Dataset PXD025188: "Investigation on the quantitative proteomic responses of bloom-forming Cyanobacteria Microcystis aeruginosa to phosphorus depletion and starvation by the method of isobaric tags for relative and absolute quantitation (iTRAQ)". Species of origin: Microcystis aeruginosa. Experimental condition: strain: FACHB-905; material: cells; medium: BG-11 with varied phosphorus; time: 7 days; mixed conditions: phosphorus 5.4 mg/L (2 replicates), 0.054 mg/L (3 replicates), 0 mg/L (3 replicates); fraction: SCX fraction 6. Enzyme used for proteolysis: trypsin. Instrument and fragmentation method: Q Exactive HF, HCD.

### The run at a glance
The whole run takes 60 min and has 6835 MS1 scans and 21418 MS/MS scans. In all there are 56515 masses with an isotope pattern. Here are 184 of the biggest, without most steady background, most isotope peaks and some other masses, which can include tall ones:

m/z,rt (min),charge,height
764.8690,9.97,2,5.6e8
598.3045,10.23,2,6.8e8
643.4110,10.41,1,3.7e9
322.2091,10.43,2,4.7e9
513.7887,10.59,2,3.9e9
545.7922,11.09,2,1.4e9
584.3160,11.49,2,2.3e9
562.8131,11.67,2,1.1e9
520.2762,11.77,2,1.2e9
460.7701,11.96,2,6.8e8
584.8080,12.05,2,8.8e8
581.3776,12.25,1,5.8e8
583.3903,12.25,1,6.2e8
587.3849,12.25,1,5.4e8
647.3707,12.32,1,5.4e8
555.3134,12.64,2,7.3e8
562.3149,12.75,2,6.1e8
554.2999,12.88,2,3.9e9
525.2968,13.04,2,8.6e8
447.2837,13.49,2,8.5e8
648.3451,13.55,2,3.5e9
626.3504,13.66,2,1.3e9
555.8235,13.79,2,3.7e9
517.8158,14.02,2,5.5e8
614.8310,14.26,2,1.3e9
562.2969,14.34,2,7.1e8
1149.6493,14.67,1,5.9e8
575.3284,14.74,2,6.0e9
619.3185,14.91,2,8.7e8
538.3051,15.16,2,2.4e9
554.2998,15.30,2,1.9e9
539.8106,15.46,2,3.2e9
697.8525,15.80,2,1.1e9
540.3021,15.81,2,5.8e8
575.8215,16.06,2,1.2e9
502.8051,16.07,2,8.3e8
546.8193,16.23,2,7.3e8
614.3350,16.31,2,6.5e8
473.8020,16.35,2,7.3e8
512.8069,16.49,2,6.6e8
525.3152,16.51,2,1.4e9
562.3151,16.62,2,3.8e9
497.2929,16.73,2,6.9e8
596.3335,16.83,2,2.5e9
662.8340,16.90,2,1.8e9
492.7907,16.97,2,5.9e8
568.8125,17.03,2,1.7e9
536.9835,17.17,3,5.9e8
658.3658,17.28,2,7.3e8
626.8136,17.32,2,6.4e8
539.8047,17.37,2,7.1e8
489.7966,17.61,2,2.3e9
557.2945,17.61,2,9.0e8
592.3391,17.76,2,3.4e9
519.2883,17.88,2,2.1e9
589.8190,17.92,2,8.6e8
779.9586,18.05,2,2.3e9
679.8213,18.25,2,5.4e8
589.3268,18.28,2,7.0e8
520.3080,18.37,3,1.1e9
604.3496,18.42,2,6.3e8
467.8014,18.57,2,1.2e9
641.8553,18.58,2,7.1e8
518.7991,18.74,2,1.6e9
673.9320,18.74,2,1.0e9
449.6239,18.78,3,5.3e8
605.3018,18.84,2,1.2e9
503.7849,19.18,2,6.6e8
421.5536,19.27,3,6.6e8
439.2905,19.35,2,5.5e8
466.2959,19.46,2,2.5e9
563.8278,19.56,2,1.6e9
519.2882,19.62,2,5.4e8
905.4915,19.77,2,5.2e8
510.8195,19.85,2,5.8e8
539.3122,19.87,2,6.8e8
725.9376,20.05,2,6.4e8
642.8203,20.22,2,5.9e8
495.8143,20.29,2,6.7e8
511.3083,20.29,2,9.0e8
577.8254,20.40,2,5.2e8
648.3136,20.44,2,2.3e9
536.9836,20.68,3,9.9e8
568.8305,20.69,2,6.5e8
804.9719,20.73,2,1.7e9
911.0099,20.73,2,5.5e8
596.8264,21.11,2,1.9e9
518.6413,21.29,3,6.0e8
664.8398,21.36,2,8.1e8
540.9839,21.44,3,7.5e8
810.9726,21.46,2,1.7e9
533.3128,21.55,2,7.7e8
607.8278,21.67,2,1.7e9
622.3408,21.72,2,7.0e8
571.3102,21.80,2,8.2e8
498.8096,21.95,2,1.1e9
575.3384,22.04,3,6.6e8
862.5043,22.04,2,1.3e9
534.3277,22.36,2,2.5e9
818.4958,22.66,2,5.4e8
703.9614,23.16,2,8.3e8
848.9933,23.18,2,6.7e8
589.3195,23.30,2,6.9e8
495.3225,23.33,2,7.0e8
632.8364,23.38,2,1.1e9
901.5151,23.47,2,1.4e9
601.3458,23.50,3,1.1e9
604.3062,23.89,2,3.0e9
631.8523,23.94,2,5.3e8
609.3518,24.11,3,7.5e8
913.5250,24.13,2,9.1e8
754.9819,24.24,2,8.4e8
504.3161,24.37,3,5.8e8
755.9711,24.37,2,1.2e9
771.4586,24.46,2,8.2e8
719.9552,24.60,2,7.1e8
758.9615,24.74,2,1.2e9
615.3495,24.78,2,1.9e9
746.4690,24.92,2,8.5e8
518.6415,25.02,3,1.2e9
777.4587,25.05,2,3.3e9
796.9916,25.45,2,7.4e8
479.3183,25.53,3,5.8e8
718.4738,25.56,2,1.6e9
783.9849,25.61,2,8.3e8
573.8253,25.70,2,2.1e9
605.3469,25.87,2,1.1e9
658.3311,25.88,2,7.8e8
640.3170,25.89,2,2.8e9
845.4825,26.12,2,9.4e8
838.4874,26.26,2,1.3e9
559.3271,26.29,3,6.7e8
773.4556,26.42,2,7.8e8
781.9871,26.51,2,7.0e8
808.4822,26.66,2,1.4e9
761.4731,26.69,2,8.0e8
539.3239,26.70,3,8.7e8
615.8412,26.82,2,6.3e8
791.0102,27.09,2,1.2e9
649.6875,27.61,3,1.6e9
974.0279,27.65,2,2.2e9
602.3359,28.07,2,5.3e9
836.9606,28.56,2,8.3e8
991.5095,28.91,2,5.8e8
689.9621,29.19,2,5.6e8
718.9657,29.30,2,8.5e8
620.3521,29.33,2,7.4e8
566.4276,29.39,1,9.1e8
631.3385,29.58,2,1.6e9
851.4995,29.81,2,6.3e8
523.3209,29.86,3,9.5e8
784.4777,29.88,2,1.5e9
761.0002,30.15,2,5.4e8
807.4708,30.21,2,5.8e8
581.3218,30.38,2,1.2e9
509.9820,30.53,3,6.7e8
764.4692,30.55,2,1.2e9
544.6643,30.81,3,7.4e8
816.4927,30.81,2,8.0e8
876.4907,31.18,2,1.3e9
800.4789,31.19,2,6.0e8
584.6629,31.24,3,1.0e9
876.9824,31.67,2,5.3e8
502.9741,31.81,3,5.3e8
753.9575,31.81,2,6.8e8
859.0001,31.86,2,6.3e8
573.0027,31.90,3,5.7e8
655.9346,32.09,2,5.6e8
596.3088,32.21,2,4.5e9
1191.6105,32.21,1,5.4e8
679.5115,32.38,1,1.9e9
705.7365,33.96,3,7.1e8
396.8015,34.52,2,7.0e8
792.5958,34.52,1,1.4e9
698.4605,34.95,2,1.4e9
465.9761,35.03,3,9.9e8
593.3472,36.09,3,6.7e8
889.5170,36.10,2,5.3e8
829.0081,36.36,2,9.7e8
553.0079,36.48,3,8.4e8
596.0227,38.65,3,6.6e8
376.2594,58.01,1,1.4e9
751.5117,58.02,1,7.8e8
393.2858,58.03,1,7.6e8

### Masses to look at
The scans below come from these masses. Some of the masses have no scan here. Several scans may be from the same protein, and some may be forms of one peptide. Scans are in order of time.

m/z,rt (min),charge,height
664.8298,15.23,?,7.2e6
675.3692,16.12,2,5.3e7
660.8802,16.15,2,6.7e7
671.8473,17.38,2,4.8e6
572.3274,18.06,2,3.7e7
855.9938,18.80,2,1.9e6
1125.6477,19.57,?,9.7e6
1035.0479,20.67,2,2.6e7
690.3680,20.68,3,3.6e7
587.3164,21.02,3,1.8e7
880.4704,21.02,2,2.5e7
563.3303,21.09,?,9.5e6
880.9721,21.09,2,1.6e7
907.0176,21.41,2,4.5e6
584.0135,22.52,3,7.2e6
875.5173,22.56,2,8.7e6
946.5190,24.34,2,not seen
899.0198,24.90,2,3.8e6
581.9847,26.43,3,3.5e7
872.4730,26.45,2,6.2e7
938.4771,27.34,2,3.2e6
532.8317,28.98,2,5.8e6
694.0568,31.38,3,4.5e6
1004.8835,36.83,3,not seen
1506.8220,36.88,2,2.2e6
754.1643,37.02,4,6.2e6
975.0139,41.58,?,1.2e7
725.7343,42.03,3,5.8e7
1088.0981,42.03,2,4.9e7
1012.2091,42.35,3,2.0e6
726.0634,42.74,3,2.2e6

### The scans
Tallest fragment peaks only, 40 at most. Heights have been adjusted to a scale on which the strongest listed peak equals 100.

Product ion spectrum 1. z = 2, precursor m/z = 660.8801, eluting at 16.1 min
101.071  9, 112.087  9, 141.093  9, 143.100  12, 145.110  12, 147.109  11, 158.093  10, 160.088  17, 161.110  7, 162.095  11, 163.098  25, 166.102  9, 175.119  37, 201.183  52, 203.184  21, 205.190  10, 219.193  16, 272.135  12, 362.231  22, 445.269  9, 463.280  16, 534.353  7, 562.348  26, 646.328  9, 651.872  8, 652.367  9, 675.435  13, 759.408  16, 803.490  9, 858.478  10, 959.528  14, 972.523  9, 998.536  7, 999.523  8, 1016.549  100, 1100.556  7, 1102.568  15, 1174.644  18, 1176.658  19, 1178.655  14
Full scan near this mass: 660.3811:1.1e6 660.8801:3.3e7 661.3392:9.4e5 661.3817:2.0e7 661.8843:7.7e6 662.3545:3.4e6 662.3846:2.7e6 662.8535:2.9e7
Leading candidate: [iTRAQ8plex]-GTVLQQTNR
Match confidence: secure
Protein: NAD(P)H-quinone oxidoreductase subunit K (ndhK, B0JSV5)
Explained peaks:
101.071  9 <immonium Q>, 112.087  9 <immonium R-NH3>, 141.093  9 <?>, 143.100  12 <?>, 145.110  12 <?>, 147.109  11 <?>, 158.093  10 <y1-NH3>, 160.088  17 <?>, 161.110  7 <?>, 162.095  11 <?>, 163.098  25 <?>, 166.102  9 <?>, 175.119  37 <y1>, 201.183  52 <?>, 203.184  21 <?>, 205.190  10 <?>, 219.193  16 <?>, 272.135  12 <y2-NH3>, 362.231  22 <b1>, 445.269  9 <b2-H2O>, 463.280  16 <b2>, 534.353  7 <a3>, 562.348  26 <b3>, 646.328  9 <y5>, 651.872  8 <precursor-H2O++>, 652.367  9 <precursor-NH3++>, 675.435  13 <b4>, 759.408  16 <y6>, 803.490  9 <b5>, 858.478  10 <y7>, 959.528  14 <y8>, 972.523  9 <?>, 998.536  7 <?>, 999.523  8 <?>, 1016.549  100 <?>, 1100.556  7 <?>, 1102.568  15 <?>, 1174.644  18 <?>, 1176.658  19 <?>, 1178.655  14 <?>

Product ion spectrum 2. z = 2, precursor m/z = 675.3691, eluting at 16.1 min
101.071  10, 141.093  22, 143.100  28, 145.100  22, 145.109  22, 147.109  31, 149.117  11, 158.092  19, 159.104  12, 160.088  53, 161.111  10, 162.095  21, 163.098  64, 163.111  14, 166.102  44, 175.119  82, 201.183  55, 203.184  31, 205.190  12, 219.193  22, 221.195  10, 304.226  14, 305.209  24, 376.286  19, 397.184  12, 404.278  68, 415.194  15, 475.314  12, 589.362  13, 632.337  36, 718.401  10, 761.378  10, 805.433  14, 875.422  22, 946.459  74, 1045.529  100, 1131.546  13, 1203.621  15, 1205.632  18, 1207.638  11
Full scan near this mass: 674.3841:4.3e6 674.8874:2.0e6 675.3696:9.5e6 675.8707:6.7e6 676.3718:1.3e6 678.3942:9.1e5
Leading candidate: [iTRAQ8plex]-VANESIQER
Match confidence: secure
Protein: NAD(P)H-quinone oxidoreductase subunit K (ndhK, B0JSV5)
Explained peaks:
101.071  10 <immonium Q>, 141.093  22 <?>, 143.100  28 <?>, 145.100  22 <?>, 145.109  22 <?>, 147.109  31 <?>, 149.117  11 <?>, 158.092  19 <y1-NH3>, 159.104  12 <?>, 160.088  53 <?>, 161.111  10 <?>, 162.095  21 <?>, 163.098  64 <?>, 163.111  14 <?>, 166.102  44 <?>, 175.119  82 <y1>, 201.183  55 <?>, 203.184  31 <?>, 205.190  12 <?>, 219.193  22 <?>, 221.195  10 <?>, 304.226  14 <?>, 305.209  24 <?>, 376.286  19 <a1>, 397.184  12 <?>, 404.278  68 <b1>, 415.194  15 <y3-NH3>, 475.314  12 <b2>, 589.362  13 <b3>, 632.337  36 <y5>, 718.401  10 <b4>, 761.378  10 <y6>, 805.433  14 <b5>, 875.422  22 <y7>, 946.459  74 <y8>, 1045.529  100 <?>, 1131.546  13 <?>, 1203.621  15 <?>, 1205.632  18 <?>, 1207.638  11 <?>

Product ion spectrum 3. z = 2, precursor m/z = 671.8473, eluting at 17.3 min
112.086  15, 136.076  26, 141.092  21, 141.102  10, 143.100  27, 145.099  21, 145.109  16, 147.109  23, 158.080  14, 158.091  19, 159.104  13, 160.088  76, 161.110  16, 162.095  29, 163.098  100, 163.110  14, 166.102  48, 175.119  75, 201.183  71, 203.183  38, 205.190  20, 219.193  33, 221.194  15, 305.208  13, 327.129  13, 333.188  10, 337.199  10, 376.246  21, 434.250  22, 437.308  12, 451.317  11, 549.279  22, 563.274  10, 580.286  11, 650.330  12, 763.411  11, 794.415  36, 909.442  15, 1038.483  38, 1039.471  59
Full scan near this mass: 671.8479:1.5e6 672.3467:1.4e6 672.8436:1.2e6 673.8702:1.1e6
Leading candidate: [iTRAQ8plex]-EDTLYNQR
Match confidence: secure
Protein: McyB protein (mcyB, B0JPV4)
Explained peaks:
112.086  15 <immonium R-NH3>, 136.076  26 <immonium Y>, 141.092  21 <?>, 141.102  10 <?>, 143.100  27 <?>, 145.099  21 <?>, 145.109  16 <?>, 147.109  23 <?>, 158.080  14 <?>, 158.091  19 <y1-NH3>, 159.104  13 <?>, 160.088  76 <?>, 161.110  16 <?>, 162.095  29 <?>, 163.098  100 <?>, 163.110  14 <?>, 166.102  48 <?>, 175.119  75 <y1>, 201.183  71 <?>, 203.183  38 <?>, 205.190  20 <?>, 219.193  33 <?>, 221.194  15 <?>, 305.208  13 <?>, 327.129  13 <?>, 333.188  10 <?>, 337.199  10 <?>, 376.246  21 <?>, 434.250  22 <b1>, 437.308  12 <?>, 451.317  11 <?>, 549.279  22 <b2>, 563.274  10 <?>, 580.286  11 <y4>, 650.330  12 <b3>, 763.411  11 <b4>, 794.415  36 <y6>, 909.442  15 <y7>, 1038.483  38 <?>, 1039.471  59 <?>

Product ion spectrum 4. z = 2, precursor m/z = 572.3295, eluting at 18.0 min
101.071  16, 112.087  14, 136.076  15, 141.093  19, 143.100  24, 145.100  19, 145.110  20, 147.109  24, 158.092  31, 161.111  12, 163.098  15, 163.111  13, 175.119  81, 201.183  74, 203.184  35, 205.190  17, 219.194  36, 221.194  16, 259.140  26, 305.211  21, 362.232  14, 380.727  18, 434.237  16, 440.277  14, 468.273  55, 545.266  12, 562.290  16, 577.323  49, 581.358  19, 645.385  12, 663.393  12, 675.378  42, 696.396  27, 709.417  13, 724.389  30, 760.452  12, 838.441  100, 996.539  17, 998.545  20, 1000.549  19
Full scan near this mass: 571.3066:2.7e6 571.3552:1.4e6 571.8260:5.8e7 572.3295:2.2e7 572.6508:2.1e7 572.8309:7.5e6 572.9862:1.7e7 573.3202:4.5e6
Leading candidate: [iTRAQ8plex]-YLQSATR isolated at M+1
Match confidence: probable
Protein: NAD(P)H-quinone oxidoreductase subunit K (ndhK, B0JSV5)
Explained peaks:
101.071  16 <immonium Q>, 112.087  14 <immonium R-NH3>, 136.076  15 <immonium Y>, 141.093  19 <?>, 143.100  24 <?>, 145.100  19 <?>, 145.110  20 <?>, 147.109  24 <?>, 158.092  31 <y1-NH3>, 161.111  12 <?>, 163.098  15 <?>, 163.111  13 <?>, 175.119  81 <y1>, 201.183  74 <?>, 203.184  35 <?>, 205.190  17 <?>, 219.194  36 <?>, 221.194  16 <?>, 259.140  26 <y2-NH3>, 305.211  21 <cleaved tag>, 362.232  14 <?>, 380.727  18 <?>, 434.237  16 <y4>, 440.277  14 <a1>, 468.273  55 <b1>, 545.266  12 <y5-NH3>, 562.290  16 <y5>, 577.323  49 <?>, 581.358  19 <b2>, 645.385  12 <?>, 663.393  12 <?>, 675.378  42 <y6>, 696.396  27 <?>, 709.417  13 <b3>, 724.389  30 <?>, 760.452  12 <?>, 838.441  100 <?>, 996.539  17 <?>, 998.545  20 <?>, 1000.549  19 <?>

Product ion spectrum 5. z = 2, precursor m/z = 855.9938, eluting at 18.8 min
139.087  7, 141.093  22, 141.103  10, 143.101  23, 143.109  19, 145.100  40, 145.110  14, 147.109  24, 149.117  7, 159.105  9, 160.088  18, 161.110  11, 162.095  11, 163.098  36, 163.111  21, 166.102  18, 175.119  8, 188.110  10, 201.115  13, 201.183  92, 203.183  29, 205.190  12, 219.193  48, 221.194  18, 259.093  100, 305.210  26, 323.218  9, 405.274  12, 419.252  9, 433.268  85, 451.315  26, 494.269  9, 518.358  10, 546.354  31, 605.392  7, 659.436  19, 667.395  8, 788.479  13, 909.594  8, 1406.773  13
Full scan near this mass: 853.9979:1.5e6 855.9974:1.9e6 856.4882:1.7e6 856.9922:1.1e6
Leading candidate: [iTRAQ8plex]-QIIEQQSEK[iTRAQ8plex]
Match confidence: secure
Protein: NAD(P)H-quinone oxidoreductase subunit K (ndhK, B0JSV5)
Explained peaks:
139.087  7 <?>, 141.093  22 <?>, 141.103  10 <?>, 143.101  23 <?>, 143.109  19 <?>, 145.100  40 <?>, 145.110  14 <?>, 147.109  24 <?>, 149.117  7 <?>, 159.105  9 <?>, 160.088  18 <?>, 161.110  11 <?>, 162.095  11 <?>, 163.098  36 <?>, 163.111  21 <?>, 166.102  18 <?>, 175.119  8 <?>, 188.110  10 <?>, 201.115  13 <?>, 201.183  92 <?>, 203.183  29 <?>, 205.190  12 <?>, 219.193  48 <?>, 221.194  18 <?>, 259.093  100 <?>, 305.210  26 <cleaved tag>, 323.218  9 <?>, 405.274  12 <a1>, 419.252  9 <?>, 433.268  85 <b1>, 451.315  26 <y1>, 494.269  9 <?>, 518.358  10 <a2>, 546.354  31 <b2>, 605.392  7 <?>, 659.436  19 <b3>, 667.395  8 <y3>, 788.479  13 <b4>, 909.594  8 <?>, 1406.773  13 <?>

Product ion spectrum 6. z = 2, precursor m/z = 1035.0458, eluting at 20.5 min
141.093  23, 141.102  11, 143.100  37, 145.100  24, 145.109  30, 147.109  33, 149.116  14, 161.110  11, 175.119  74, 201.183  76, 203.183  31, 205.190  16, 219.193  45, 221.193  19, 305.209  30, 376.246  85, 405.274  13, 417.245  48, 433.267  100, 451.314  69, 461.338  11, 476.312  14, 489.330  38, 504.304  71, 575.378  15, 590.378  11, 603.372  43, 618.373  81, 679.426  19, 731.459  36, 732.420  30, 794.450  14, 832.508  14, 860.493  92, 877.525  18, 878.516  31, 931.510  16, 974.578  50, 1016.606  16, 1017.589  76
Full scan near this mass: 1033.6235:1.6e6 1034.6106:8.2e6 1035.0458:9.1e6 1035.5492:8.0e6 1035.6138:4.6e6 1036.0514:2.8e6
Leading candidate: [iTRAQ8plex]-QAVEQAGTADDLDK[iTRAQ8plex]
Match confidence: secure
Protein: ABC-type urea transport system substrate-binding protein (MAE_06220, B0JPD3)
Explained peaks:
141.093  23 <?>, 141.102  11 <?>, 143.100  37 <?>, 145.100  24 <?>, 145.109  30 <?>, 147.109  33 <?>, 149.116  14 <?>, 161.110  11 <?>, 175.119  74 <?>, 201.183  76 <?>, 203.183  31 <?>, 205.190  16 <?>, 219.193  45 <?>, 221.193  19 <?>, 305.209  30 <cleaved tag>, 376.246  85 <?>, 405.274  13 <a1>, 417.245  48 <?>, 433.267  100 <b1>, 451.314  69 <y1>, 461.338  11 <?>, 476.312  14 <a2>, 489.330  38 <?>, 504.304  71 <b2>, 575.378  15 <a3>, 590.378  11 <?>, 603.372  43 <b3>, 618.373  81 <?>, 679.426  19 <y3>, 731.459  36 <?>, 732.420  30 <b4>, 794.450  14 <y4>, 832.508  14 <?>, 860.493  92 <?>, 877.525  18 <?>, 878.516  31 <?>, 931.510  16 <b6>, 974.578  50 <?>, 1016.606  16 <?>, 1017.589  76 <?>

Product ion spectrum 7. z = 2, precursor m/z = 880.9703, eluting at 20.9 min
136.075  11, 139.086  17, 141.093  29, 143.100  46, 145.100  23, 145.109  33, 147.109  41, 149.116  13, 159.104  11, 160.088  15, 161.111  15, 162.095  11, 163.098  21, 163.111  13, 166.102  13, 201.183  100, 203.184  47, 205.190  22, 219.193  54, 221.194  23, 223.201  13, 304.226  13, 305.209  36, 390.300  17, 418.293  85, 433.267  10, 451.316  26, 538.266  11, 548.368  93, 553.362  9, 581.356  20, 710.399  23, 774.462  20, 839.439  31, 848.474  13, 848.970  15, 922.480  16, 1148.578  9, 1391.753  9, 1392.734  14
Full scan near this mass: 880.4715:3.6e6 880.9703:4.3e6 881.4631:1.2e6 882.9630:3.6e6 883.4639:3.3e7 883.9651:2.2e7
Leading candidate: [iTRAQ8plex]-LYEEM[Oxidation]PEPK[iTRAQ8plex] isolated at M+1
Match confidence: secure
Protein: NAD(P)H-quinone oxidoreductase subunit K (ndhK, B0JSV5)
Explained peaks:
136.075  11 <immonium Y>, 139.086  17 <?>, 141.093  29 <?>, 143.100  46 <?>, 145.100  23 <?>, 145.109  33 <?>, 147.109  41 <?>, 149.116  13 <?>, 159.104  11 <?>, 160.088  15 <?>, 161.111  15 <?>, 162.095  11 <?>, 163.098  21 <?>, 163.111  13 <?>, 166.102  13 <?>, 201.183  100 <?>, 203.184  47 <?>, 205.190  22 <?>, 219.193  54 <?>, 221.194  23 <?>, 223.201  13 <?>, 304.226  13 <?>, 305.209  36 <cleaved tag>, 390.300  17 <a1>, 418.293  85 <b1>, 433.267  10 <?>, 451.316  26 <y1>, 538.266  11 <?>, 548.368  93 <y2>, 553.362  9 <a2>, 581.356  20 <b2>, 710.399  23 <b3>, 774.462  20 <y4>, 839.439  31 <b4>, 848.474  13 <precursor-CH4SO++>, 848.970  15 <precursor-CH4SO++ M+1>, 922.480  16 <b5-CH4SO>, 1148.578  9 <b7-CH4SO>, 1391.753  9 <?>, 1392.734  14 <?>

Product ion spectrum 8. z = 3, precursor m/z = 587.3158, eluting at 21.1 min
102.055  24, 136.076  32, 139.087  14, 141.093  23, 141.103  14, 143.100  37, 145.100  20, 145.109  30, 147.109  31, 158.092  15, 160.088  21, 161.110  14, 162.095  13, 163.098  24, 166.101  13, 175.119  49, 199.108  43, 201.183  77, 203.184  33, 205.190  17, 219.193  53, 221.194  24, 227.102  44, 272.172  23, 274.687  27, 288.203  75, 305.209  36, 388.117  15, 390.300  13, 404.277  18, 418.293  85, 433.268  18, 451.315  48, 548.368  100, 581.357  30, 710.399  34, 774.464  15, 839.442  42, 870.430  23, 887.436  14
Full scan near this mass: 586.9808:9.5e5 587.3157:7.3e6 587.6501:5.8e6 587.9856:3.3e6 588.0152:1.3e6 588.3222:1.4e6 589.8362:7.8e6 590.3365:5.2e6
Leading candidate: [iTRAQ8plex]-LYEEM[Oxidation]PEPK[iTRAQ8plex]
Match confidence: secure
Protein: NAD(P)H-quinone oxidoreductase subunit K (ndhK, B0JSV5)
Explained peaks:
102.055  24 <immonium E>, 136.076  32 <immonium Y>, 139.087  14 <?>, 141.093  23 <?>, 141.103  14 <?>, 143.100  37 <?>, 145.100  20 <?>, 145.109  30 <?>, 147.109  31 <?>, 158.092  15 <?>, 160.088  21 <?>, 161.110  14 <?>, 162.095  13 <?>, 163.098  24 <?>, 166.101  13 <?>, 175.119  49 <?>, 199.108  43 <?>, 201.183  77 <?>, 203.184  33 <?>, 205.190  17 <?>, 219.193  53 <?>, 221.194  24 <?>, 227.102  44 <?>, 272.172  23 <?>, 274.687  27 <y2++>, 288.203  75 <?>, 305.209  36 <cleaved tag>, 388.117  15 <?>, 390.300  13 <a1>, 404.277  18 <?>, 418.293  85 <b1>, 433.268  18 <?>, 451.315  48 <y1>, 548.368  100 <y2>, 581.357  30 <b2>, 710.399  34 <b3>, 774.464  15 <y4>, 839.442  42 <b4>, 870.430  23 <?>, 887.436  14 <?>

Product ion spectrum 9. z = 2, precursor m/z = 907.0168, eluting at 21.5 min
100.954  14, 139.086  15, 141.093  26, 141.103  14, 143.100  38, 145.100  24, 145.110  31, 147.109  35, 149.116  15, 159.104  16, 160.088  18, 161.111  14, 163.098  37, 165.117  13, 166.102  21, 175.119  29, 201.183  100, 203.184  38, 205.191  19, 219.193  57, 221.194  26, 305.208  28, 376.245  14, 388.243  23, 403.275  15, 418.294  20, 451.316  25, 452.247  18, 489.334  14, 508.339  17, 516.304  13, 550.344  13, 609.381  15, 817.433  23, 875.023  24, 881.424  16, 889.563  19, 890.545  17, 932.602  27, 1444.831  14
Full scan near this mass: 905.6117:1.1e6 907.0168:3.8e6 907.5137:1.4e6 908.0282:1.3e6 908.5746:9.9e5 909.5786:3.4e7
Leading candidate: [iTRAQ8plex]-M[Oxidation]QATEPILTGK[iTRAQ8plex]
Match confidence: probable
Protein: NAD(P)H-quinone oxidoreductase subunit K (ndhK, B0JSV5)
Explained peaks:
100.954  14 <?>, 139.086  15 <?>, 141.093  26 <?>, 141.103  14 <?>, 143.100  38 <?>, 145.100  24 <?>, 145.110  31 <?>, 147.109  35 <?>, 149.116  15 <?>, 159.104  16 <?>, 160.088  18 <?>, 161.111  14 <?>, 163.098  37 <?>, 165.117  13 <?>, 166.102  21 <?>, 175.119  29 <?>, 201.183  100 <?>, 203.184  38 <?>, 205.191  19 <?>, 219.193  57 <?>, 221.194  26 <?>, 305.208  28 <cleaved tag>, 376.245  14 <?>, 388.243  23 <?>, 403.275  15 <?>, 418.294  20 <?>, 451.316  25 <y1>, 452.247  18 <b1>, 489.334  14 <?>, 508.339  17 <y2>, 516.304  13 <b2-CH4SO>, 550.344  13 <?>, 609.381  15 <y3>, 817.433  23 <b5-CH4SO>, 875.023  24 <?>, 881.424  16 <b5>, 889.563  19 <?>, 890.545  17 <?>, 932.602  27 <y6>, 1444.831  14 <?>

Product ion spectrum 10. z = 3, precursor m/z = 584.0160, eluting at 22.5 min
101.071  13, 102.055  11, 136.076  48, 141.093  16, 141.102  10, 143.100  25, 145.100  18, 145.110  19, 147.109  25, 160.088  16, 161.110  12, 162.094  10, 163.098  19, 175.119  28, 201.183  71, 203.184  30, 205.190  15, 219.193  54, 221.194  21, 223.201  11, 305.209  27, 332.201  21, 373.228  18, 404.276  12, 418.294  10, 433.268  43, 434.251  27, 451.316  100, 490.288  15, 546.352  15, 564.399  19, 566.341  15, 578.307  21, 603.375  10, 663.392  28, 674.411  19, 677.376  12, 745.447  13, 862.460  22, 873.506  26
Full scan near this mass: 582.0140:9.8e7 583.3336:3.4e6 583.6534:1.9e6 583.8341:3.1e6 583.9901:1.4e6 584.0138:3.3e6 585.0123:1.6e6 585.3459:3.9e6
Leading candidate: [iTRAQ8plex]-QLQAAGLTPDK[iTRAQ8plex]
Match confidence: secure
Protein: ABC-type urea transport system substrate-binding protein (MAE_06220, B0JPD3)
Explained peaks:
101.071  13 <immonium Q>, 102.055  11 <?>, 136.076  48 <?>, 141.093  16 <?>, 141.102  10 <?>, 143.100  25 <?>, 145.100  18 <?>, 145.110  19 <?>, 147.109  25 <?>, 160.088  16 <?>, 161.110  12 <?>, 162.094  10 <?>, 163.098  19 <?>, 175.119  28 <?>, 201.183  71 <?>, 203.184  30 <?>, 205.190  15 <?>, 219.193  54 <?>, 221.194  21 <?>, 223.201  11 <?>, 305.209  27 <cleaved tag>, 332.201  21 <y3++>, 373.228  18 <?>, 404.276  12 <?>, 418.294  10 <?>, 433.268  43 <b1>, 434.251  27 <?>, 451.316  100 <y1>, 490.288  15 <?>, 546.352  15 <b2>, 564.399  19 <?>, 566.341  15 <y2>, 578.307  21 <?>, 603.375  10 <?>, 663.392  28 <y3>, 674.411  19 <b3>, 677.376  12 <?>, 745.447  13 <b4>, 862.460  22 <?>, 873.506  26 <b6>

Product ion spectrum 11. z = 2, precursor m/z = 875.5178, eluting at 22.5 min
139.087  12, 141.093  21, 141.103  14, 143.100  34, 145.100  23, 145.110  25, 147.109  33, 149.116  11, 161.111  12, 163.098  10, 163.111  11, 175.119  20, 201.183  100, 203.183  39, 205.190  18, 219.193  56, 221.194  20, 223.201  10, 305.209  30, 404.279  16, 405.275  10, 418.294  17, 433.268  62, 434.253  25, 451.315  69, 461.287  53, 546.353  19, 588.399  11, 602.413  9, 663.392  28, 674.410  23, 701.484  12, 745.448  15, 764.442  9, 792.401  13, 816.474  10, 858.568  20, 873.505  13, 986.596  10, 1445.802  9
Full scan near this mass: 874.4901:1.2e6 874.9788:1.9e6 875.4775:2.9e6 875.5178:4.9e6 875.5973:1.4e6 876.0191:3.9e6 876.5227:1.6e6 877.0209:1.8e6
The same neutral mass as scan 10, at another charge and at about the same time. The peaks in common include that scan's b1, b2, b3, b4, b6, y1 and y3.
Leading candidate: [iTRAQ8plex]-QLQAAGLTPDK[iTRAQ8plex]
Match confidence: secure
Protein: ABC-type urea transport system substrate-binding protein (MAE_06220, B0JPD3)
Explained peaks:
139.087  12 <?>, 141.093  21 <?>, 141.103  14 <?>, 143.100  34 <?>, 145.100  23 <?>, 145.110  25 <?>, 147.109  33 <?>, 149.116  11 <?>, 161.111  12 <?>, 163.098  10 <?>, 163.111  11 <?>, 175.119  20 <?>, 201.183  100 <?>, 203.183  39 <?>, 205.190  18 <?>, 219.193  56 <?>, 221.194  20 <?>, 223.201  10 <?>, 305.209  30 <cleaved tag>, 404.279  16 <?>, 405.275  10 <a1>, 418.294  17 <?>, 433.268  62 <b1>, 434.253  25 <?>, 451.315  69 <y1>, 461.287  53 <?>, 546.353  19 <b2>, 588.399  11 <?>, 602.413  9 <?>, 663.392  28 <y3>, 674.410  23 <b3>, 701.484  12 <?>, 745.448  15 <b4>, 764.442  9 <y4>, 792.401  13 <?>, 816.474  10 <?>, 858.568  20 <?>, 873.505  13 <b6>, 986.596  10 <b7>, 1445.802  9 <?>

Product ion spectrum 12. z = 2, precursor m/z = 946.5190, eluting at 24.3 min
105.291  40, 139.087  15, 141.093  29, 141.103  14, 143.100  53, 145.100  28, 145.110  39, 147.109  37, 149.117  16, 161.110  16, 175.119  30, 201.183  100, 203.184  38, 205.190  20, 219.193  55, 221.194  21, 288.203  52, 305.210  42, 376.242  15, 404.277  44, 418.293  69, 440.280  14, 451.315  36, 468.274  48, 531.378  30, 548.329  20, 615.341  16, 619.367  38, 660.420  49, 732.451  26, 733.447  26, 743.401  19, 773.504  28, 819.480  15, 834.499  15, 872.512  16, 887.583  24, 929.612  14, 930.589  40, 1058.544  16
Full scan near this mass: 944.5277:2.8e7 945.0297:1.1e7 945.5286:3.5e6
Leading candidate: [iTRAQ8plex]-YFQTVDTPANK[iTRAQ8plex]
Match confidence: secure
Protein: ABC-type urea transport system substrate-binding protein (MAE_06220, B0JPD3)
Explained peaks:
105.291  40 <?>, 139.087  15 <?>, 141.093  29 <?>, 141.103  14 <?>, 143.100  53 <?>, 145.100  28 <?>, 145.110  39 <?>, 147.109  37 <?>, 149.117  16 <?>, 161.110  16 <?>, 175.119  30 <?>, 201.183  100 <?>, 203.184  38 <?>, 205.190  20 <?>, 219.193  55 <?>, 221.194  21 <?>, 288.203  52 <?>, 305.210  42 <cleaved tag>, 376.242  15 <?>, 404.277  44 <?>, 418.293  69 <?>, 440.280  14 <a1>, 451.315  36 <y1>, 468.274  48 <b1>, 531.378  30 <?>, 548.329  20 <y2-NH3>, 615.341  16 <b2>, 619.367  38 <y3-NH3>, 660.420  49 <?>, 732.451  26 <?>, 733.447  26 <y4>, 743.401  19 <b3>, 773.504  28 <?>, 819.480  15 <?>, 834.499  15 <y5>, 872.512  16 <?>, 887.583  24 <?>, 929.612  14 <?>, 930.589  40 <?>, 1058.544  16 <b6>

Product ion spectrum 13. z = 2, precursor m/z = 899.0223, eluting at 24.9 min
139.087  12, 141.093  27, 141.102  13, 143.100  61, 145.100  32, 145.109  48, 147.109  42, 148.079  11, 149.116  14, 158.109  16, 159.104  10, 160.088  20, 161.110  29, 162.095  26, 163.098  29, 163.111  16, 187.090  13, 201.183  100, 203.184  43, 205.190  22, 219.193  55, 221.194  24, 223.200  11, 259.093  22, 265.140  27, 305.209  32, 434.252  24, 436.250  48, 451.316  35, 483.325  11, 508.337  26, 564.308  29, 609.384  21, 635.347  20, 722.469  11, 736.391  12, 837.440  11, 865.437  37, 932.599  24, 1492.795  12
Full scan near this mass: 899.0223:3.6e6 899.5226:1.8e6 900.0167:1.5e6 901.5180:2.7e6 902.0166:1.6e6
Relative to scan 9, this peptide measures about 15.99 Da lighter. Recurring here: that scan's y1, y2, y3 and y6. Shifted by that mass: scan 9's b1 to 436.250, b5 to 865.437.
Leading candidate: [iTRAQ8plex]-MQATEPILTGK[iTRAQ8plex]
Match confidence: secure
Protein: NAD(P)H-quinone oxidoreductase subunit K (ndhK, B0JSV5)
Explained peaks:
139.087  12 <?>, 141.093  27 <?>, 141.102  13 <?>, 143.100  61 <?>, 145.100  32 <?>, 145.109  48 <?>, 147.109  42 <?>, 148.079  11 <?>, 149.116  14 <?>, 158.109  16 <?>, 159.104  10 <?>, 160.088  20 <?>, 161.110  29 <?>, 162.095  26 <?>, 163.098  29 <?>, 163.111  16 <?>, 187.090  13 <?>, 201.183  100 <?>, 203.184  43 <?>, 205.190  22 <?>, 219.193  55 <?>, 221.194  24 <?>, 223.200  11 <?>, 259.093  22 <?>, 265.140  27 <?>, 305.209  32 <cleaved tag>, 434.252  24 <?>, 436.250  48 <b1>, 451.316  35 <y1>, 483.325  11 <?>, 508.337  26 <y2>, 564.308  29 <b2>, 609.384  21 <y3>, 635.347  20 <b3>, 722.469  11 <y4>, 736.391  12 <b4>, 837.440  11 <a5>, 865.437  37 <b5>, 932.599  24 <y6>, 1492.795  12 <?>

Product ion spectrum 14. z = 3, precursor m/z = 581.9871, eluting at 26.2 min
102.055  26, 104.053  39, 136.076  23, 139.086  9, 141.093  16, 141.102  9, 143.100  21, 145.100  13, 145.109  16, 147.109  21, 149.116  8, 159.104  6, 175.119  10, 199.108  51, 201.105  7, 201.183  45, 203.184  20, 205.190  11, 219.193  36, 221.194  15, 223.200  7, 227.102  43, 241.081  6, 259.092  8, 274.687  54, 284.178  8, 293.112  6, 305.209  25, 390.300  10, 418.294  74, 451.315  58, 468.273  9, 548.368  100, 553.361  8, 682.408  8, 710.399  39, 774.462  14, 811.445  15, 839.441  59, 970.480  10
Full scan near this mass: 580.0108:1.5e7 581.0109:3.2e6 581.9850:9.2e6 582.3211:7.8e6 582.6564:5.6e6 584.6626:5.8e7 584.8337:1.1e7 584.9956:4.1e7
Against scan 8, the neutral mass is about 15.99 Da lighter. Recurring here: that scan's b1, b3, b4, y1, y2, y2++ and y4.
Leading candidate: [iTRAQ8plex]-LYEEMPEPK[iTRAQ8plex]
Match confidence: secure
Protein: NAD(P)H-quinone oxidoreductase subunit K (ndhK, B0JSV5)
Explained peaks:
102.055  26 <immonium E>, 104.053  39 <immonium M>, 136.076  23 <immonium Y>, 139.086  9 <?>, 141.093  16 <?>, 141.102  9 <?>, 143.100  21 <?>, 145.100  13 <?>, 145.109  16 <?>, 147.109  21 <?>, 149.116  8 <?>, 159.104  6 <?>, 175.119  10 <?>, 199.108  51 <int PE-CO>, 201.105  7 <?>, 201.183  45 <?>, 203.184  20 <?>, 205.190  11 <?>, 219.193  36 <?>, 221.194  15 <?>, 223.200  7 <?>, 227.102  43 <int PE>, 241.081  6 <int EE-H2O>, 259.092  8 <int EE>, 274.687  54 <y2++>, 284.178  8 <?>, 293.112  6 <int YE>, 305.209  25 <cleaved tag>, 390.300  10 <a1>, 418.294  74 <b1>, 451.315  58 <y1>, 468.273  9 <?>, 548.368  100 <y2>, 553.361  8 <a2>, 682.408  8 <a3>, 710.399  39 <b3>, 774.462  14 <y4>, 811.445  15 <a4>, 839.441  59 <b4>, 970.480  10 <b5>

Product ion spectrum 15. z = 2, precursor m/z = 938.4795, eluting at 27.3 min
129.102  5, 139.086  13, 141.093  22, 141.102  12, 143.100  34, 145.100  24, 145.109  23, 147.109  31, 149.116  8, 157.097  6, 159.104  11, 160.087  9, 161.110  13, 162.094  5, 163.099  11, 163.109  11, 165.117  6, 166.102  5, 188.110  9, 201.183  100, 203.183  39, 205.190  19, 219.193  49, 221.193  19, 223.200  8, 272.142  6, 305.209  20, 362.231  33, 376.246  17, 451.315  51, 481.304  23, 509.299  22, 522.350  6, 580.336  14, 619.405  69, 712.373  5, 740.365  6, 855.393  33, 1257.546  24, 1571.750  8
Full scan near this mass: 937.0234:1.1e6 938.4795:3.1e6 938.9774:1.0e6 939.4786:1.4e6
Leading candidate: [iTRAQ8plex]-GFAC[Carbamidomethyl]DWTDPAK[iTRAQ8plex]
Match confidence: secure
Protein: ABC-type urea transport system substrate-binding protein (MAE_06220, B0JPD3)
Explained peaks:
129.102  5 <?>, 139.086  13 <?>, 141.093  22 <?>, 141.102  12 <?>, 143.100  34 <?>, 145.100  24 <?>, 145.109  23 <?>, 147.109  31 <?>, 149.116  8 <?>, 157.097  6 <?>, 159.104  11 <?>, 160.087  9 <?>, 161.110  13 <?>, 162.094  5 <?>, 163.099  11 <?>, 163.109  11 <?>, 165.117  6 <?>, 166.102  5 <?>, 188.110  9 <?>, 201.183  100 <?>, 203.183  39 <?>, 205.190  19 <?>, 219.193  49 <?>, 221.193  19 <?>, 223.200  8 <?>, 272.142  6 <?>, 305.209  20 <cleaved tag>, 362.231  33 <b1>, 376.246  17 <?>, 451.315  51 <y1>, 481.304  23 <a2>, 509.299  22 <b2>, 522.350  6 <y2>, 580.336  14 <b3>, 619.405  69 <y3>, 712.373  5 <a4>, 740.365  6 <b4>, 855.393  33 <b5>, 1257.546  24 <b8>, 1571.750  8 <?>

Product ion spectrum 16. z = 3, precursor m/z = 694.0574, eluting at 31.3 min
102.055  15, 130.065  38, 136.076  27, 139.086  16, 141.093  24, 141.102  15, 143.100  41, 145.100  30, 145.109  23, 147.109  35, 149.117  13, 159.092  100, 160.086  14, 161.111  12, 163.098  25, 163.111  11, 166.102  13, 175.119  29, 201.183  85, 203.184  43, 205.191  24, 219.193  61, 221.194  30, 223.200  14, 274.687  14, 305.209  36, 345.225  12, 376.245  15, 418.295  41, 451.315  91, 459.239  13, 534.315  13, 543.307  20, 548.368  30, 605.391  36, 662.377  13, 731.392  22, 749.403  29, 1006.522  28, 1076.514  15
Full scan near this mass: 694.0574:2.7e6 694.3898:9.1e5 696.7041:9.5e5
Leading candidate: [iTRAQ8plex]-TGAAGSWALENLGPK[iTRAQ8plex]
Match confidence: secure
Protein: 3-hydroxyisobutyrate dehydrogenase (MAE_39960, B0JQU9)
Explained peaks:
102.055  15 <immonium E>, 130.065  38 <?>, 136.076  27 <?>, 139.086  16 <?>, 141.093  24 <?>, 141.102  15 <?>, 143.100  41 <?>, 145.100  30 <?>, 145.109  23 <?>, 147.109  35 <?>, 149.117  13 <?>, 159.092  100 <immonium W>, 160.086  14 <?>, 161.111  12 <?>, 163.098  25 <?>, 163.111  11 <?>, 166.102  13 <?>, 175.119  29 <?>, 201.183  85 <?>, 203.184  43 <?>, 205.191  24 <?>, 219.193  61 <?>, 221.194  30 <?>, 223.200  14 <?>, 274.687  14 <y2++>, 305.209  36 <cleaved tag>, 345.225  12 <?>, 376.245  15 <?>, 418.295  41 <?>, 451.315  91 <y1>, 459.239  13 <?>, 534.315  13 <b3>, 543.307  20 <?>, 548.368  30 <y2>, 605.391  36 <y3>, 662.377  13 <b5>, 731.392  22 <b6-H2O>, 749.403  29 <b6>, 1006.522  28 <b8>, 1076.514  15 <?>

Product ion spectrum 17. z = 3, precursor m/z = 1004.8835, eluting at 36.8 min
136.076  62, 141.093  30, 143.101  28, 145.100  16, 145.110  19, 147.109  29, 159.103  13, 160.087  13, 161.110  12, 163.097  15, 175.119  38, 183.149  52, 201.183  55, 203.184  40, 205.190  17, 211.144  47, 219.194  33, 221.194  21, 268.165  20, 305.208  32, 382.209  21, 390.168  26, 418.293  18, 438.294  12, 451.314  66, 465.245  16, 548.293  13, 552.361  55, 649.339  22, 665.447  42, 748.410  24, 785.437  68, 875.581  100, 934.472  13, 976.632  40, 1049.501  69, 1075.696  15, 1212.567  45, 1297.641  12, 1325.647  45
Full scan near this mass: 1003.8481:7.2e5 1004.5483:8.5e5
Leading candidate: [iTRAQ8plex]-GGETVGEDYLPLGNTEVTPIITK[iTRAQ8plex] isolated at M+1
Match confidence: probable
Runners-up: [iTRAQ8plex]-GGETVGEDYLPLGN[Deamidated]TEVTPIITK[iTRAQ8plex] - outside chance
Either deamidation, or the instrument picked a heavier isotope.
Protein: ABC-type urea transport system substrate-binding protein (MAE_06220, B0JPD3)
Explained peaks, taking the likeliest candidate:
136.076  62 <immonium Y>, 141.093  30 <?>, 143.101  28 <?>, 145.100  16 <?>, 145.110  19 <?>, 147.109  29 <?>, 159.103  13 <?>, 160.087  13 <?>, 161.110  12 <?>, 163.097  15 <?>, 175.119  38 <?>, 183.149  52 <int LP-CO>, 201.183  55 <?>, 203.184  40 <?>, 205.190  17 <?>, 211.144  47 <int LP>, 219.194  33 <?>, 221.194  21 <?>, 268.165  20 <int PLG>, 305.208  32 <cleaved tag>, 382.209  21 <int PLGN>, 390.168  26 <?>, 418.293  18 <?>, 438.294  12 <y5++>, 451.314  66 <y1>, 465.245  16 <?>, 548.293  13 <b3>, 552.361  55 <y2>, 649.339  22 <b4>, 665.447  42 <y3>, 748.410  24 <b5>, 785.437  68 <?>, 875.581  100 <y5>, 934.472  13 <b7>, 976.632  40 <y6>, 1049.501  69 <b8>, 1075.696  15 <y7>, 1212.567  45 <b9>, 1297.641  12 <a10>, 1325.647  45 <b10>

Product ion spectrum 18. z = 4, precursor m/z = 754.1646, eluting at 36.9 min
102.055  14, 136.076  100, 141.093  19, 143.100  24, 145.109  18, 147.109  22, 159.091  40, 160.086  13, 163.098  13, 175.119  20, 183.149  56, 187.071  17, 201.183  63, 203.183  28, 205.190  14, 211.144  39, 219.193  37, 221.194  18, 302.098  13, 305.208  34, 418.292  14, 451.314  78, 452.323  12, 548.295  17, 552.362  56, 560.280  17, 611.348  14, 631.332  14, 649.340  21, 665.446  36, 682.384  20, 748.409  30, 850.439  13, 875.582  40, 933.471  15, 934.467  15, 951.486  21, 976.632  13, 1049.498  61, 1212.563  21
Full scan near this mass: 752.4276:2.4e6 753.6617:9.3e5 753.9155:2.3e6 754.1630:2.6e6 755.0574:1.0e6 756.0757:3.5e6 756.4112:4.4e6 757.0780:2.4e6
Leading candidate: [iTRAQ8plex]-GGETVGEDYLPLGNTEVTPIITK[iTRAQ8plex] isolated at M+2
Match confidence: probable
Runners-up: [iTRAQ8plex]-GGETVGEDYLPLGN[Deamidated]TEVTPIITK[iTRAQ8plex] isolated at M+1 - outside chance
Either deamidation, or the instrument picked a heavier isotope.
Protein: ABC-type urea transport system substrate-binding protein (MAE_06220, B0JPD3)
Explained peaks, taking the likeliest candidate:
102.055  14 <immonium E>, 136.076  100 <immonium Y>, 141.093  19 <?>, 143.100  24 <?>, 145.109  18 <?>, 147.109  22 <?>, 159.091  40 <?>, 160.086  13 <?>, 163.098  13 <?>, 175.119  20 <?>, 183.149  56 <int LP-CO>, 187.071  17 <int GE>, 201.183  63 <?>, 203.183  28 <?>, 205.190  14 <?>, 211.144  39 <int LP>, 219.193  37 <?>, 221.194  18 <?>, 302.098  13 <int GED>, 305.208  34 <cleaved tag>, 418.292  14 <?>, 451.314  78 <y1>, 452.323  12 <?>, 548.295  17 <b3>, 552.362  56 <y2>, 560.280  17 <?>, 611.348  14 <?>, 631.332  14 <b4-H2O>, 649.340  21 <b4>, 665.446  36 <y3>, 682.384  20 <?>, 748.409  30 <b5>, 850.439  13 <?>, 875.582  40 <y5>, 933.471  15 <?>, 934.467  15 <b7>, 951.486  21 <?>, 976.632  13 <y6>, 1049.498  61 <b8>, 1212.563  21 <b9>

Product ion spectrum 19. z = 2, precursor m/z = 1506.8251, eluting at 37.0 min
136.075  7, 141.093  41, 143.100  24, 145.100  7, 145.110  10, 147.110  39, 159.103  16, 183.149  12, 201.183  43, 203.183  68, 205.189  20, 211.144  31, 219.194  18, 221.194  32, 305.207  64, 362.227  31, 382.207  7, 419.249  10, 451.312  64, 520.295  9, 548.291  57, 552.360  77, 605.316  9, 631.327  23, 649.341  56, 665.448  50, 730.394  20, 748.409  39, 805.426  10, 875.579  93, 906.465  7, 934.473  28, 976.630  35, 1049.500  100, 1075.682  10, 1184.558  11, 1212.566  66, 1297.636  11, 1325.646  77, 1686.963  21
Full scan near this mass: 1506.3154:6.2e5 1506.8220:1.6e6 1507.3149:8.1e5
Leading candidate: [iTRAQ8plex]-GGETVGEDYLPLGNTEVTPIITK[iTRAQ8plex] isolated at M+1
Match confidence: secure
Protein: ABC-type urea transport system substrate-binding protein (MAE_06220, B0JPD3)
Explained peaks:
136.075  7 <immonium Y>, 141.093  41 <?>, 143.100  24 <?>, 145.100  7 <?>, 145.110  10 <?>, 147.110  39 <?>, 159.103  16 <?>, 183.149  12 <int LP-CO>, 201.183  43 <?>, 203.183  68 <?>, 205.189  20 <?>, 211.144  31 <int LP>, 219.194  18 <?>, 221.194  32 <?>, 305.207  64 <?>, 362.227  31 <b1>, 382.207  7 <int PLGN>, 419.249  10 <b2>, 451.312  64 <y1>, 520.295  9 <a3>, 548.291  57 <b3>, 552.360  77 <y2>, 605.316  9 <?>, 631.327  23 <b4-H2O>, 649.341  56 <b4>, 665.448  50 <y3>, 730.394  20 <b5-H2O>, 748.409  39 <b5>, 805.426  10 <b6>, 875.579  93 <y5>, 906.465  7 <?>, 934.473  28 <b7>, 976.630  35 <y6>, 1049.500  100 <b8>, 1075.682  10 <y7>, 1184.558  11 <a9>, 1212.566  66 <b9>, 1297.636  11 <?>, 1325.646  77 <b10>, 1686.963  21 <y13>

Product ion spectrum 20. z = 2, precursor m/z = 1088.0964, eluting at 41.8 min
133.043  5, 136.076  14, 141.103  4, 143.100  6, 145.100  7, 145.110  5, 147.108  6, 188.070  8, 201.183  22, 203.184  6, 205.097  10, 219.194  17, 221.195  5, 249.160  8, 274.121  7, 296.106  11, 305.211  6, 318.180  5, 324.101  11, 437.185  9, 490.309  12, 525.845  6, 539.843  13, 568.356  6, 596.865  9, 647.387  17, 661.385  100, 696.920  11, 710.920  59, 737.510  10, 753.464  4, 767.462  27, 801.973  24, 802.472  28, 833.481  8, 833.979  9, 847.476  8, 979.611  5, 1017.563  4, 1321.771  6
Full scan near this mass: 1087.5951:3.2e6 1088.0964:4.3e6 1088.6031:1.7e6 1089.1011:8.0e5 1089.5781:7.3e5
Leading candidate: [iTRAQ8plex]-K[iTRAQ8plex]QNVGGEVLC[Carbamidomethyl]YIW isolated at M+1
Match confidence: secure
Protein: Small ribosomal subunit protein uS8 (rpsH, B0JHZ0)
Explained peaks:
133.043  5 <immonium C(cam)>, 136.076  14 <immonium Y>, 141.103  4 <?>, 143.100  6 <?>, 145.100  7 <?>, 145.110  5 <?>, 147.108  6 <?>, 188.070  8 <?>, 201.183  22 <?>, 203.184  6 <?>, 205.097  10 <y1>, 219.194  17 <?>, 221.195  5 <?>, 249.160  8 <?>, 274.121  7 <int LC[Carbamidomethyl]>, 296.106  11 <int C[Carbamidomethyl]Y-CO>, 305.211  6 <cleaved tag>, 318.180  5 <y2>, 324.101  11 <int C[Carbamidomethyl]Y>, 437.185  9 <int LC[Carbamidomethyl]Y>, 490.309  12 <?>, 525.845  6 <?>, 539.843  13 <?>, 568.356  6 <?>, 596.865  9 <b6++>, 647.387  17 <?>, 661.385  100 <b7++>, 696.920  11 <?>, 710.920  59 <b8++>, 737.510  10 <b1>, 753.464  4 <?>, 767.462  27 <b9++>, 801.973  24 <?>, 802.472  28 <?>, 833.481  8 <?>, 833.979  9 <?>, 847.476  8 <b10++>, 979.611  5 <b3>, 1017.563  4 <?>, 1321.771  6 <b7>

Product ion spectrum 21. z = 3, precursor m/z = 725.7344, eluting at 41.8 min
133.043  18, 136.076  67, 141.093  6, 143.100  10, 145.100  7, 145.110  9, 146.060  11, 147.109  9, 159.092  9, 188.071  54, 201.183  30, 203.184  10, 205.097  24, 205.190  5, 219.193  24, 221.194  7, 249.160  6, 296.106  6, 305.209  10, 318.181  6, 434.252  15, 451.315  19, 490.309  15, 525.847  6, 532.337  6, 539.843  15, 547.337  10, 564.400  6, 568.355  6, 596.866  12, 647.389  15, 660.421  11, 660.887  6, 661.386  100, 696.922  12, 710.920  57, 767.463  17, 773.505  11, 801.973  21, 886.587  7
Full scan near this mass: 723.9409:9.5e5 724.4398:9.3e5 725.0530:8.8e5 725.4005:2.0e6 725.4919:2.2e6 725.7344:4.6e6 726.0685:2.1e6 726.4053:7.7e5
Leading candidate: [iTRAQ8plex]-K[iTRAQ8plex]QNVGGEVLC[Carbamidomethyl]YIW isolated at M+1
Match confidence: secure
Protein: Small ribosomal subunit protein uS8 (rpsH, B0JHZ0)
Explained peaks:
133.043  18 <immonium C(cam)>, 136.076  67 <immonium Y>, 141.093  6 <?>, 143.100  10 <?>, 145.100  7 <?>, 145.110  9 <?>, 146.060  11 <?>, 147.109  9 <?>, 159.092  9 <immonium W>, 188.071  54 <?>, 201.183  30 <?>, 203.184  10 <?>, 205.097  24 <y1>, 205.190  5 <?>, 219.193  24 <?>, 221.194  7 <?>, 249.160  6 <?>, 296.106  6 <?>, 305.209  10 <?>, 318.181  6 <y2>, 434.252  15 <?>, 451.315  19 <?>, 490.309  15 <b3++>, 525.847  6 <?>, 532.337  6 <?>, 539.843  15 <b4++>, 547.337  10 <?>, 564.400  6 <?>, 568.355  6 <b5++>, 596.866  12 <b6++>, 647.389  15 <?>, 660.421  11 <?>, 660.887  6 <?>, 661.386  100 <b7++>, 696.922  12 <?>, 710.920  57 <b8++>, 767.463  17 <b9++>, 773.505  11 <?>, 801.973  21 <?>, 886.587  7 <?>

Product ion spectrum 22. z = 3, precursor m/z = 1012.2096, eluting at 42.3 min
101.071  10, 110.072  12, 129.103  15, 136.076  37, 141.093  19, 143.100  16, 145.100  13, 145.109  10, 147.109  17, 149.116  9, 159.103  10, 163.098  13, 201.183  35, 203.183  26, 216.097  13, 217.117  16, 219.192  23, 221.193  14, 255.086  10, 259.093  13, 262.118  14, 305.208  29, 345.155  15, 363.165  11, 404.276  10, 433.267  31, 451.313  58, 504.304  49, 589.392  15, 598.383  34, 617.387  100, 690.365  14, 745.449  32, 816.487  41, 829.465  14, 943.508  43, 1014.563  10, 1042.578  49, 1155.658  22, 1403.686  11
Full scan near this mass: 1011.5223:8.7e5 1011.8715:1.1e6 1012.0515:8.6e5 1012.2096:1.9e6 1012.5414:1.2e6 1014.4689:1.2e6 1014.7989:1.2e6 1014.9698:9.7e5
Leading candidate: [iTRAQ8plex]-QALPDGGVIFNTLN[Deamidated]GDSNVAFFK[iTRAQ8plex] isolated at M+1
Match confidence: favoured
Runners-up: [iTRAQ8plex]-QALPDGGVIFNTLNGDSN[Deamidated]VAFFK[iTRAQ8plex] isolated at M+1 - outside chance
Protein: ABC-type urea transport system substrate-binding protein (MAE_06220, B0JPD3), if the peptide is right
Explained peaks, taking the likeliest candidate:
101.071  10 <immonium Q>, 110.072  12 <?>, 129.103  15 <?>, 136.076  37 <?>, 141.093  19 <?>, 143.100  16 <?>, 145.100  13 <?>, 145.109  10 <?>, 147.109  17 <?>, 149.116  9 <?>, 159.103  10 <?>, 163.098  13 <?>, 201.183  35 <?>, 203.183  26 <?>, 216.097  13 <int NT>, 217.117  16 <?>, 219.192  23 <?>, 221.193  14 <?>, 255.086  10 <?>, 259.093  13 <?>, 262.118  14 <int FN>, 305.208  29 <cleaved tag>, 345.155  15 <int FNT-H2O>, 363.165  11 <int FNT>, 404.276  10 <?>, 433.267  31 <b1>, 451.313  58 <y1>, 504.304  49 <b2>, 589.392  15 <a3>, 598.383  34 <y2>, 617.387  100 <b3>, 690.365  14 <?>, 745.449  32 <y3>, 816.487  41 <y4>, 829.465  14 <b5>, 943.508  43 <b7>, 1014.563  10 <?>, 1042.578  49 <b8>, 1155.658  22 <b9>, 1403.686  11 <?>

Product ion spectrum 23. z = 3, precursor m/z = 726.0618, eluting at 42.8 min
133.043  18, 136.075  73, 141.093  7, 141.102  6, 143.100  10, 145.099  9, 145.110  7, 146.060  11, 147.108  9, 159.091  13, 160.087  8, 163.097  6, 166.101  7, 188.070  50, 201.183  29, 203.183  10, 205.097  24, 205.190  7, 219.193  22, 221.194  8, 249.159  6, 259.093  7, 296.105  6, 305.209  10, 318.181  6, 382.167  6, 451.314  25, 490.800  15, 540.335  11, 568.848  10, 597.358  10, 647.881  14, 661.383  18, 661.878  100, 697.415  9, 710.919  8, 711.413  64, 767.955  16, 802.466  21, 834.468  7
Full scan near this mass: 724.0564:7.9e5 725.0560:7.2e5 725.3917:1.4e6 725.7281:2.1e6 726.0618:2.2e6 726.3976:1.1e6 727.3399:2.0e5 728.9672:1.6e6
Leading candidate: [iTRAQ8plex]-K[iTRAQ8plex]QN[Deamidated]VGGEVLC[Carbamidomethyl]YIW isolated at M+1
Match confidence: uncertain
Runners-up: [iTRAQ8plex]-K[iTRAQ8plex]Q[Deamidated]NVGGEVLC[Carbamidomethyl]YIW isolated at M+1 - outside chance
Protein: Small ribosomal subunit protein uS8 (rpsH, B0JHZ0), if the peptide is right
Explained peaks, taking the likeliest candidate:
133.043  18 <immonium C(cam)>, 136.075  73 <immonium Y>, 141.093  7 <?>, 141.102  6 <?>, 143.100  10 <?>, 145.099  9 <?>, 145.110  7 <?>, 146.060  11 <?>, 147.108  9 <?>, 159.091  13 <immonium W>, 160.087  8 <?>, 163.097  6 <?>, 166.101  7 <?>, 188.070  50 <?>, 201.183  29 <?>, 203.183  10 <?>, 205.097  24 <y1>, 205.190  7 <?>, 219.193  22 <?>, 221.194  8 <?>, 249.159  6 <?>, 259.093  7 <?>, 296.105  6 <?>, 305.209  10 <cleaved tag>, 318.181  6 <y2>, 382.167  6 <?>, 451.314  25 <?>, 490.800  15 <b3++>, 540.335  11 <b4++>, 568.848  10 <b5++>, 597.358  10 <b6++>, 647.881  14 <?>, 661.383  18 <?>, 661.878  100 <b7++>, 697.415  9 <?>, 710.919  8 <?>, 711.413  64 <b8++>, 767.955  16 <b9++>, 802.466  21 <?>, 834.468  7 <?>

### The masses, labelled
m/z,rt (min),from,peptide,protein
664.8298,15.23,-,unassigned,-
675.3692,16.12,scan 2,[iTRAQ8plex]-VANESIQER,ndhK
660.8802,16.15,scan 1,[iTRAQ8plex]-GTVLQQTNR,ndhK
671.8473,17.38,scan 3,[iTRAQ8plex]-EDTLYNQR,mcyB
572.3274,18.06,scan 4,[iTRAQ8plex]-YLQSATR isolated at M+1,ndhK
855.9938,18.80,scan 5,[iTRAQ8plex]-QIIEQQSEK[iTRAQ8plex],ndhK
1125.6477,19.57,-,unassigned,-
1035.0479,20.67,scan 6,[iTRAQ8plex]-QAVEQAGTADDLDK[iTRAQ8plex],ABC-type urea transport system substrate-binding protein (B0JPD3)
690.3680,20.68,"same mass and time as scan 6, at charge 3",[iTRAQ8plex]-QAVEQAGTADDLDK[iTRAQ8plex],ABC-type urea transport system substrate-binding protein (B0JPD3)
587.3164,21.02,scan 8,[iTRAQ8plex]-LYEEM[Oxidation]PEPK[iTRAQ8plex],ndhK
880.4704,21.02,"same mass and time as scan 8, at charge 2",[iTRAQ8plex]-LYEEM[Oxidation]PEPK[iTRAQ8plex],ndhK
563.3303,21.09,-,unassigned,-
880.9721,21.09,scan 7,[iTRAQ8plex]-LYEEM[Oxidation]PEPK[iTRAQ8plex] isolated at M+1,ndhK
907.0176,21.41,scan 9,[iTRAQ8plex]-M[Oxidation]QATEPILTGK[iTRAQ8plex],ndhK
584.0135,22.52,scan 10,[iTRAQ8plex]-QLQAAGLTPDK[iTRAQ8plex],ABC-type urea transport system substrate-binding protein (B0JPD3)
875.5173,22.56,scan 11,[iTRAQ8plex]-QLQAAGLTPDK[iTRAQ8plex],ABC-type urea transport system substrate-binding protein (B0JPD3)
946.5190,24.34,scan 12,[iTRAQ8plex]-YFQTVDTPANK[iTRAQ8plex],ABC-type urea transport system substrate-binding protein (B0JPD3)
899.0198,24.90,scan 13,[iTRAQ8plex]-MQATEPILTGK[iTRAQ8plex],ndhK
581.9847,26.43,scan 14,[iTRAQ8plex]-LYEEMPEPK[iTRAQ8plex],ndhK
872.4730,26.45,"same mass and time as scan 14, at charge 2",[iTRAQ8plex]-LYEEMPEPK[iTRAQ8plex],ndhK
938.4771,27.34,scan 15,[iTRAQ8plex]-GFAC[Carbamidomethyl]DWTDPAK[iTRAQ8plex],ABC-type urea transport system substrate-binding protein (B0JPD3)
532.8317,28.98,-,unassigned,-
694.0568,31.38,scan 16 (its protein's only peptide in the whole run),[iTRAQ8plex]-TGAAGSWALENLGPK[iTRAQ8plex],3-hydroxyisobutyrate dehydrogenase (B0JQU9) (rests on one peptide)
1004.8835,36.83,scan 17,[iTRAQ8plex]-GGETVGEDYLPLGNTEVTPIITK[iTRAQ8plex] isolated at M+1,ABC-type urea transport system substrate-binding protein (B0JPD3)
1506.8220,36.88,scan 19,[iTRAQ8plex]-GGETVGEDYLPLGNTEVTPIITK[iTRAQ8plex] isolated at M+1,ABC-type urea transport system substrate-binding protein (B0JPD3)
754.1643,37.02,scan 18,[iTRAQ8plex]-GGETVGEDYLPLGNTEVTPIITK[iTRAQ8plex] isolated at M+2,ABC-type urea transport system substrate-binding protein (B0JPD3)
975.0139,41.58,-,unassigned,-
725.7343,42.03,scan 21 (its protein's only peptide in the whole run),[iTRAQ8plex]-K[iTRAQ8plex]QNVGGEVLC[Carbamidomethyl]YIW isolated at M+1,rpsH (rests on one peptide)
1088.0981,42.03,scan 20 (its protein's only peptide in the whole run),[iTRAQ8plex]-K[iTRAQ8plex]QNVGGEVLC[Carbamidomethyl]YIW isolated at M+1,rpsH (rests on one peptide)
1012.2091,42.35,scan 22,[iTRAQ8plex]-QALPDGGVIFNTLN[Deamidated]GDSNVAFFK[iTRAQ8plex] isolated at M+1 (uncertain),"ABC-type urea transport system substrate-binding protein (B0JPD3), if the peptide is right"
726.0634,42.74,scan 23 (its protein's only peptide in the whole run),[iTRAQ8plex]-K[iTRAQ8plex]QN[Deamidated]VGGEVLC[Carbamidomethyl]YIW isolated at M+1 (uncertain),"rpsH, if the peptide is right (rests on one peptide)"

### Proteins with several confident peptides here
- Scans 1, 2, 4, 5, 7, 8, 9, 13 and 14: 6 peptides of NAD(P)H-quinone oxidoreductase subunit K (ndhK, B0JSV5). These scans cover residues 11-19, 112-120, 177-194 and 202-219 of its 247 residues.
- Scans 6, 10, 11, 12, 15, 17, 18 and 19: 5 peptides of ABC-type urea transport system substrate-binding protein (MAE_06220, B0JPD3). These scans cover residues 212-234, 260-270, 300-310, 342-355 and 419-429 of its 438 residues. Scan 22 may belong here too.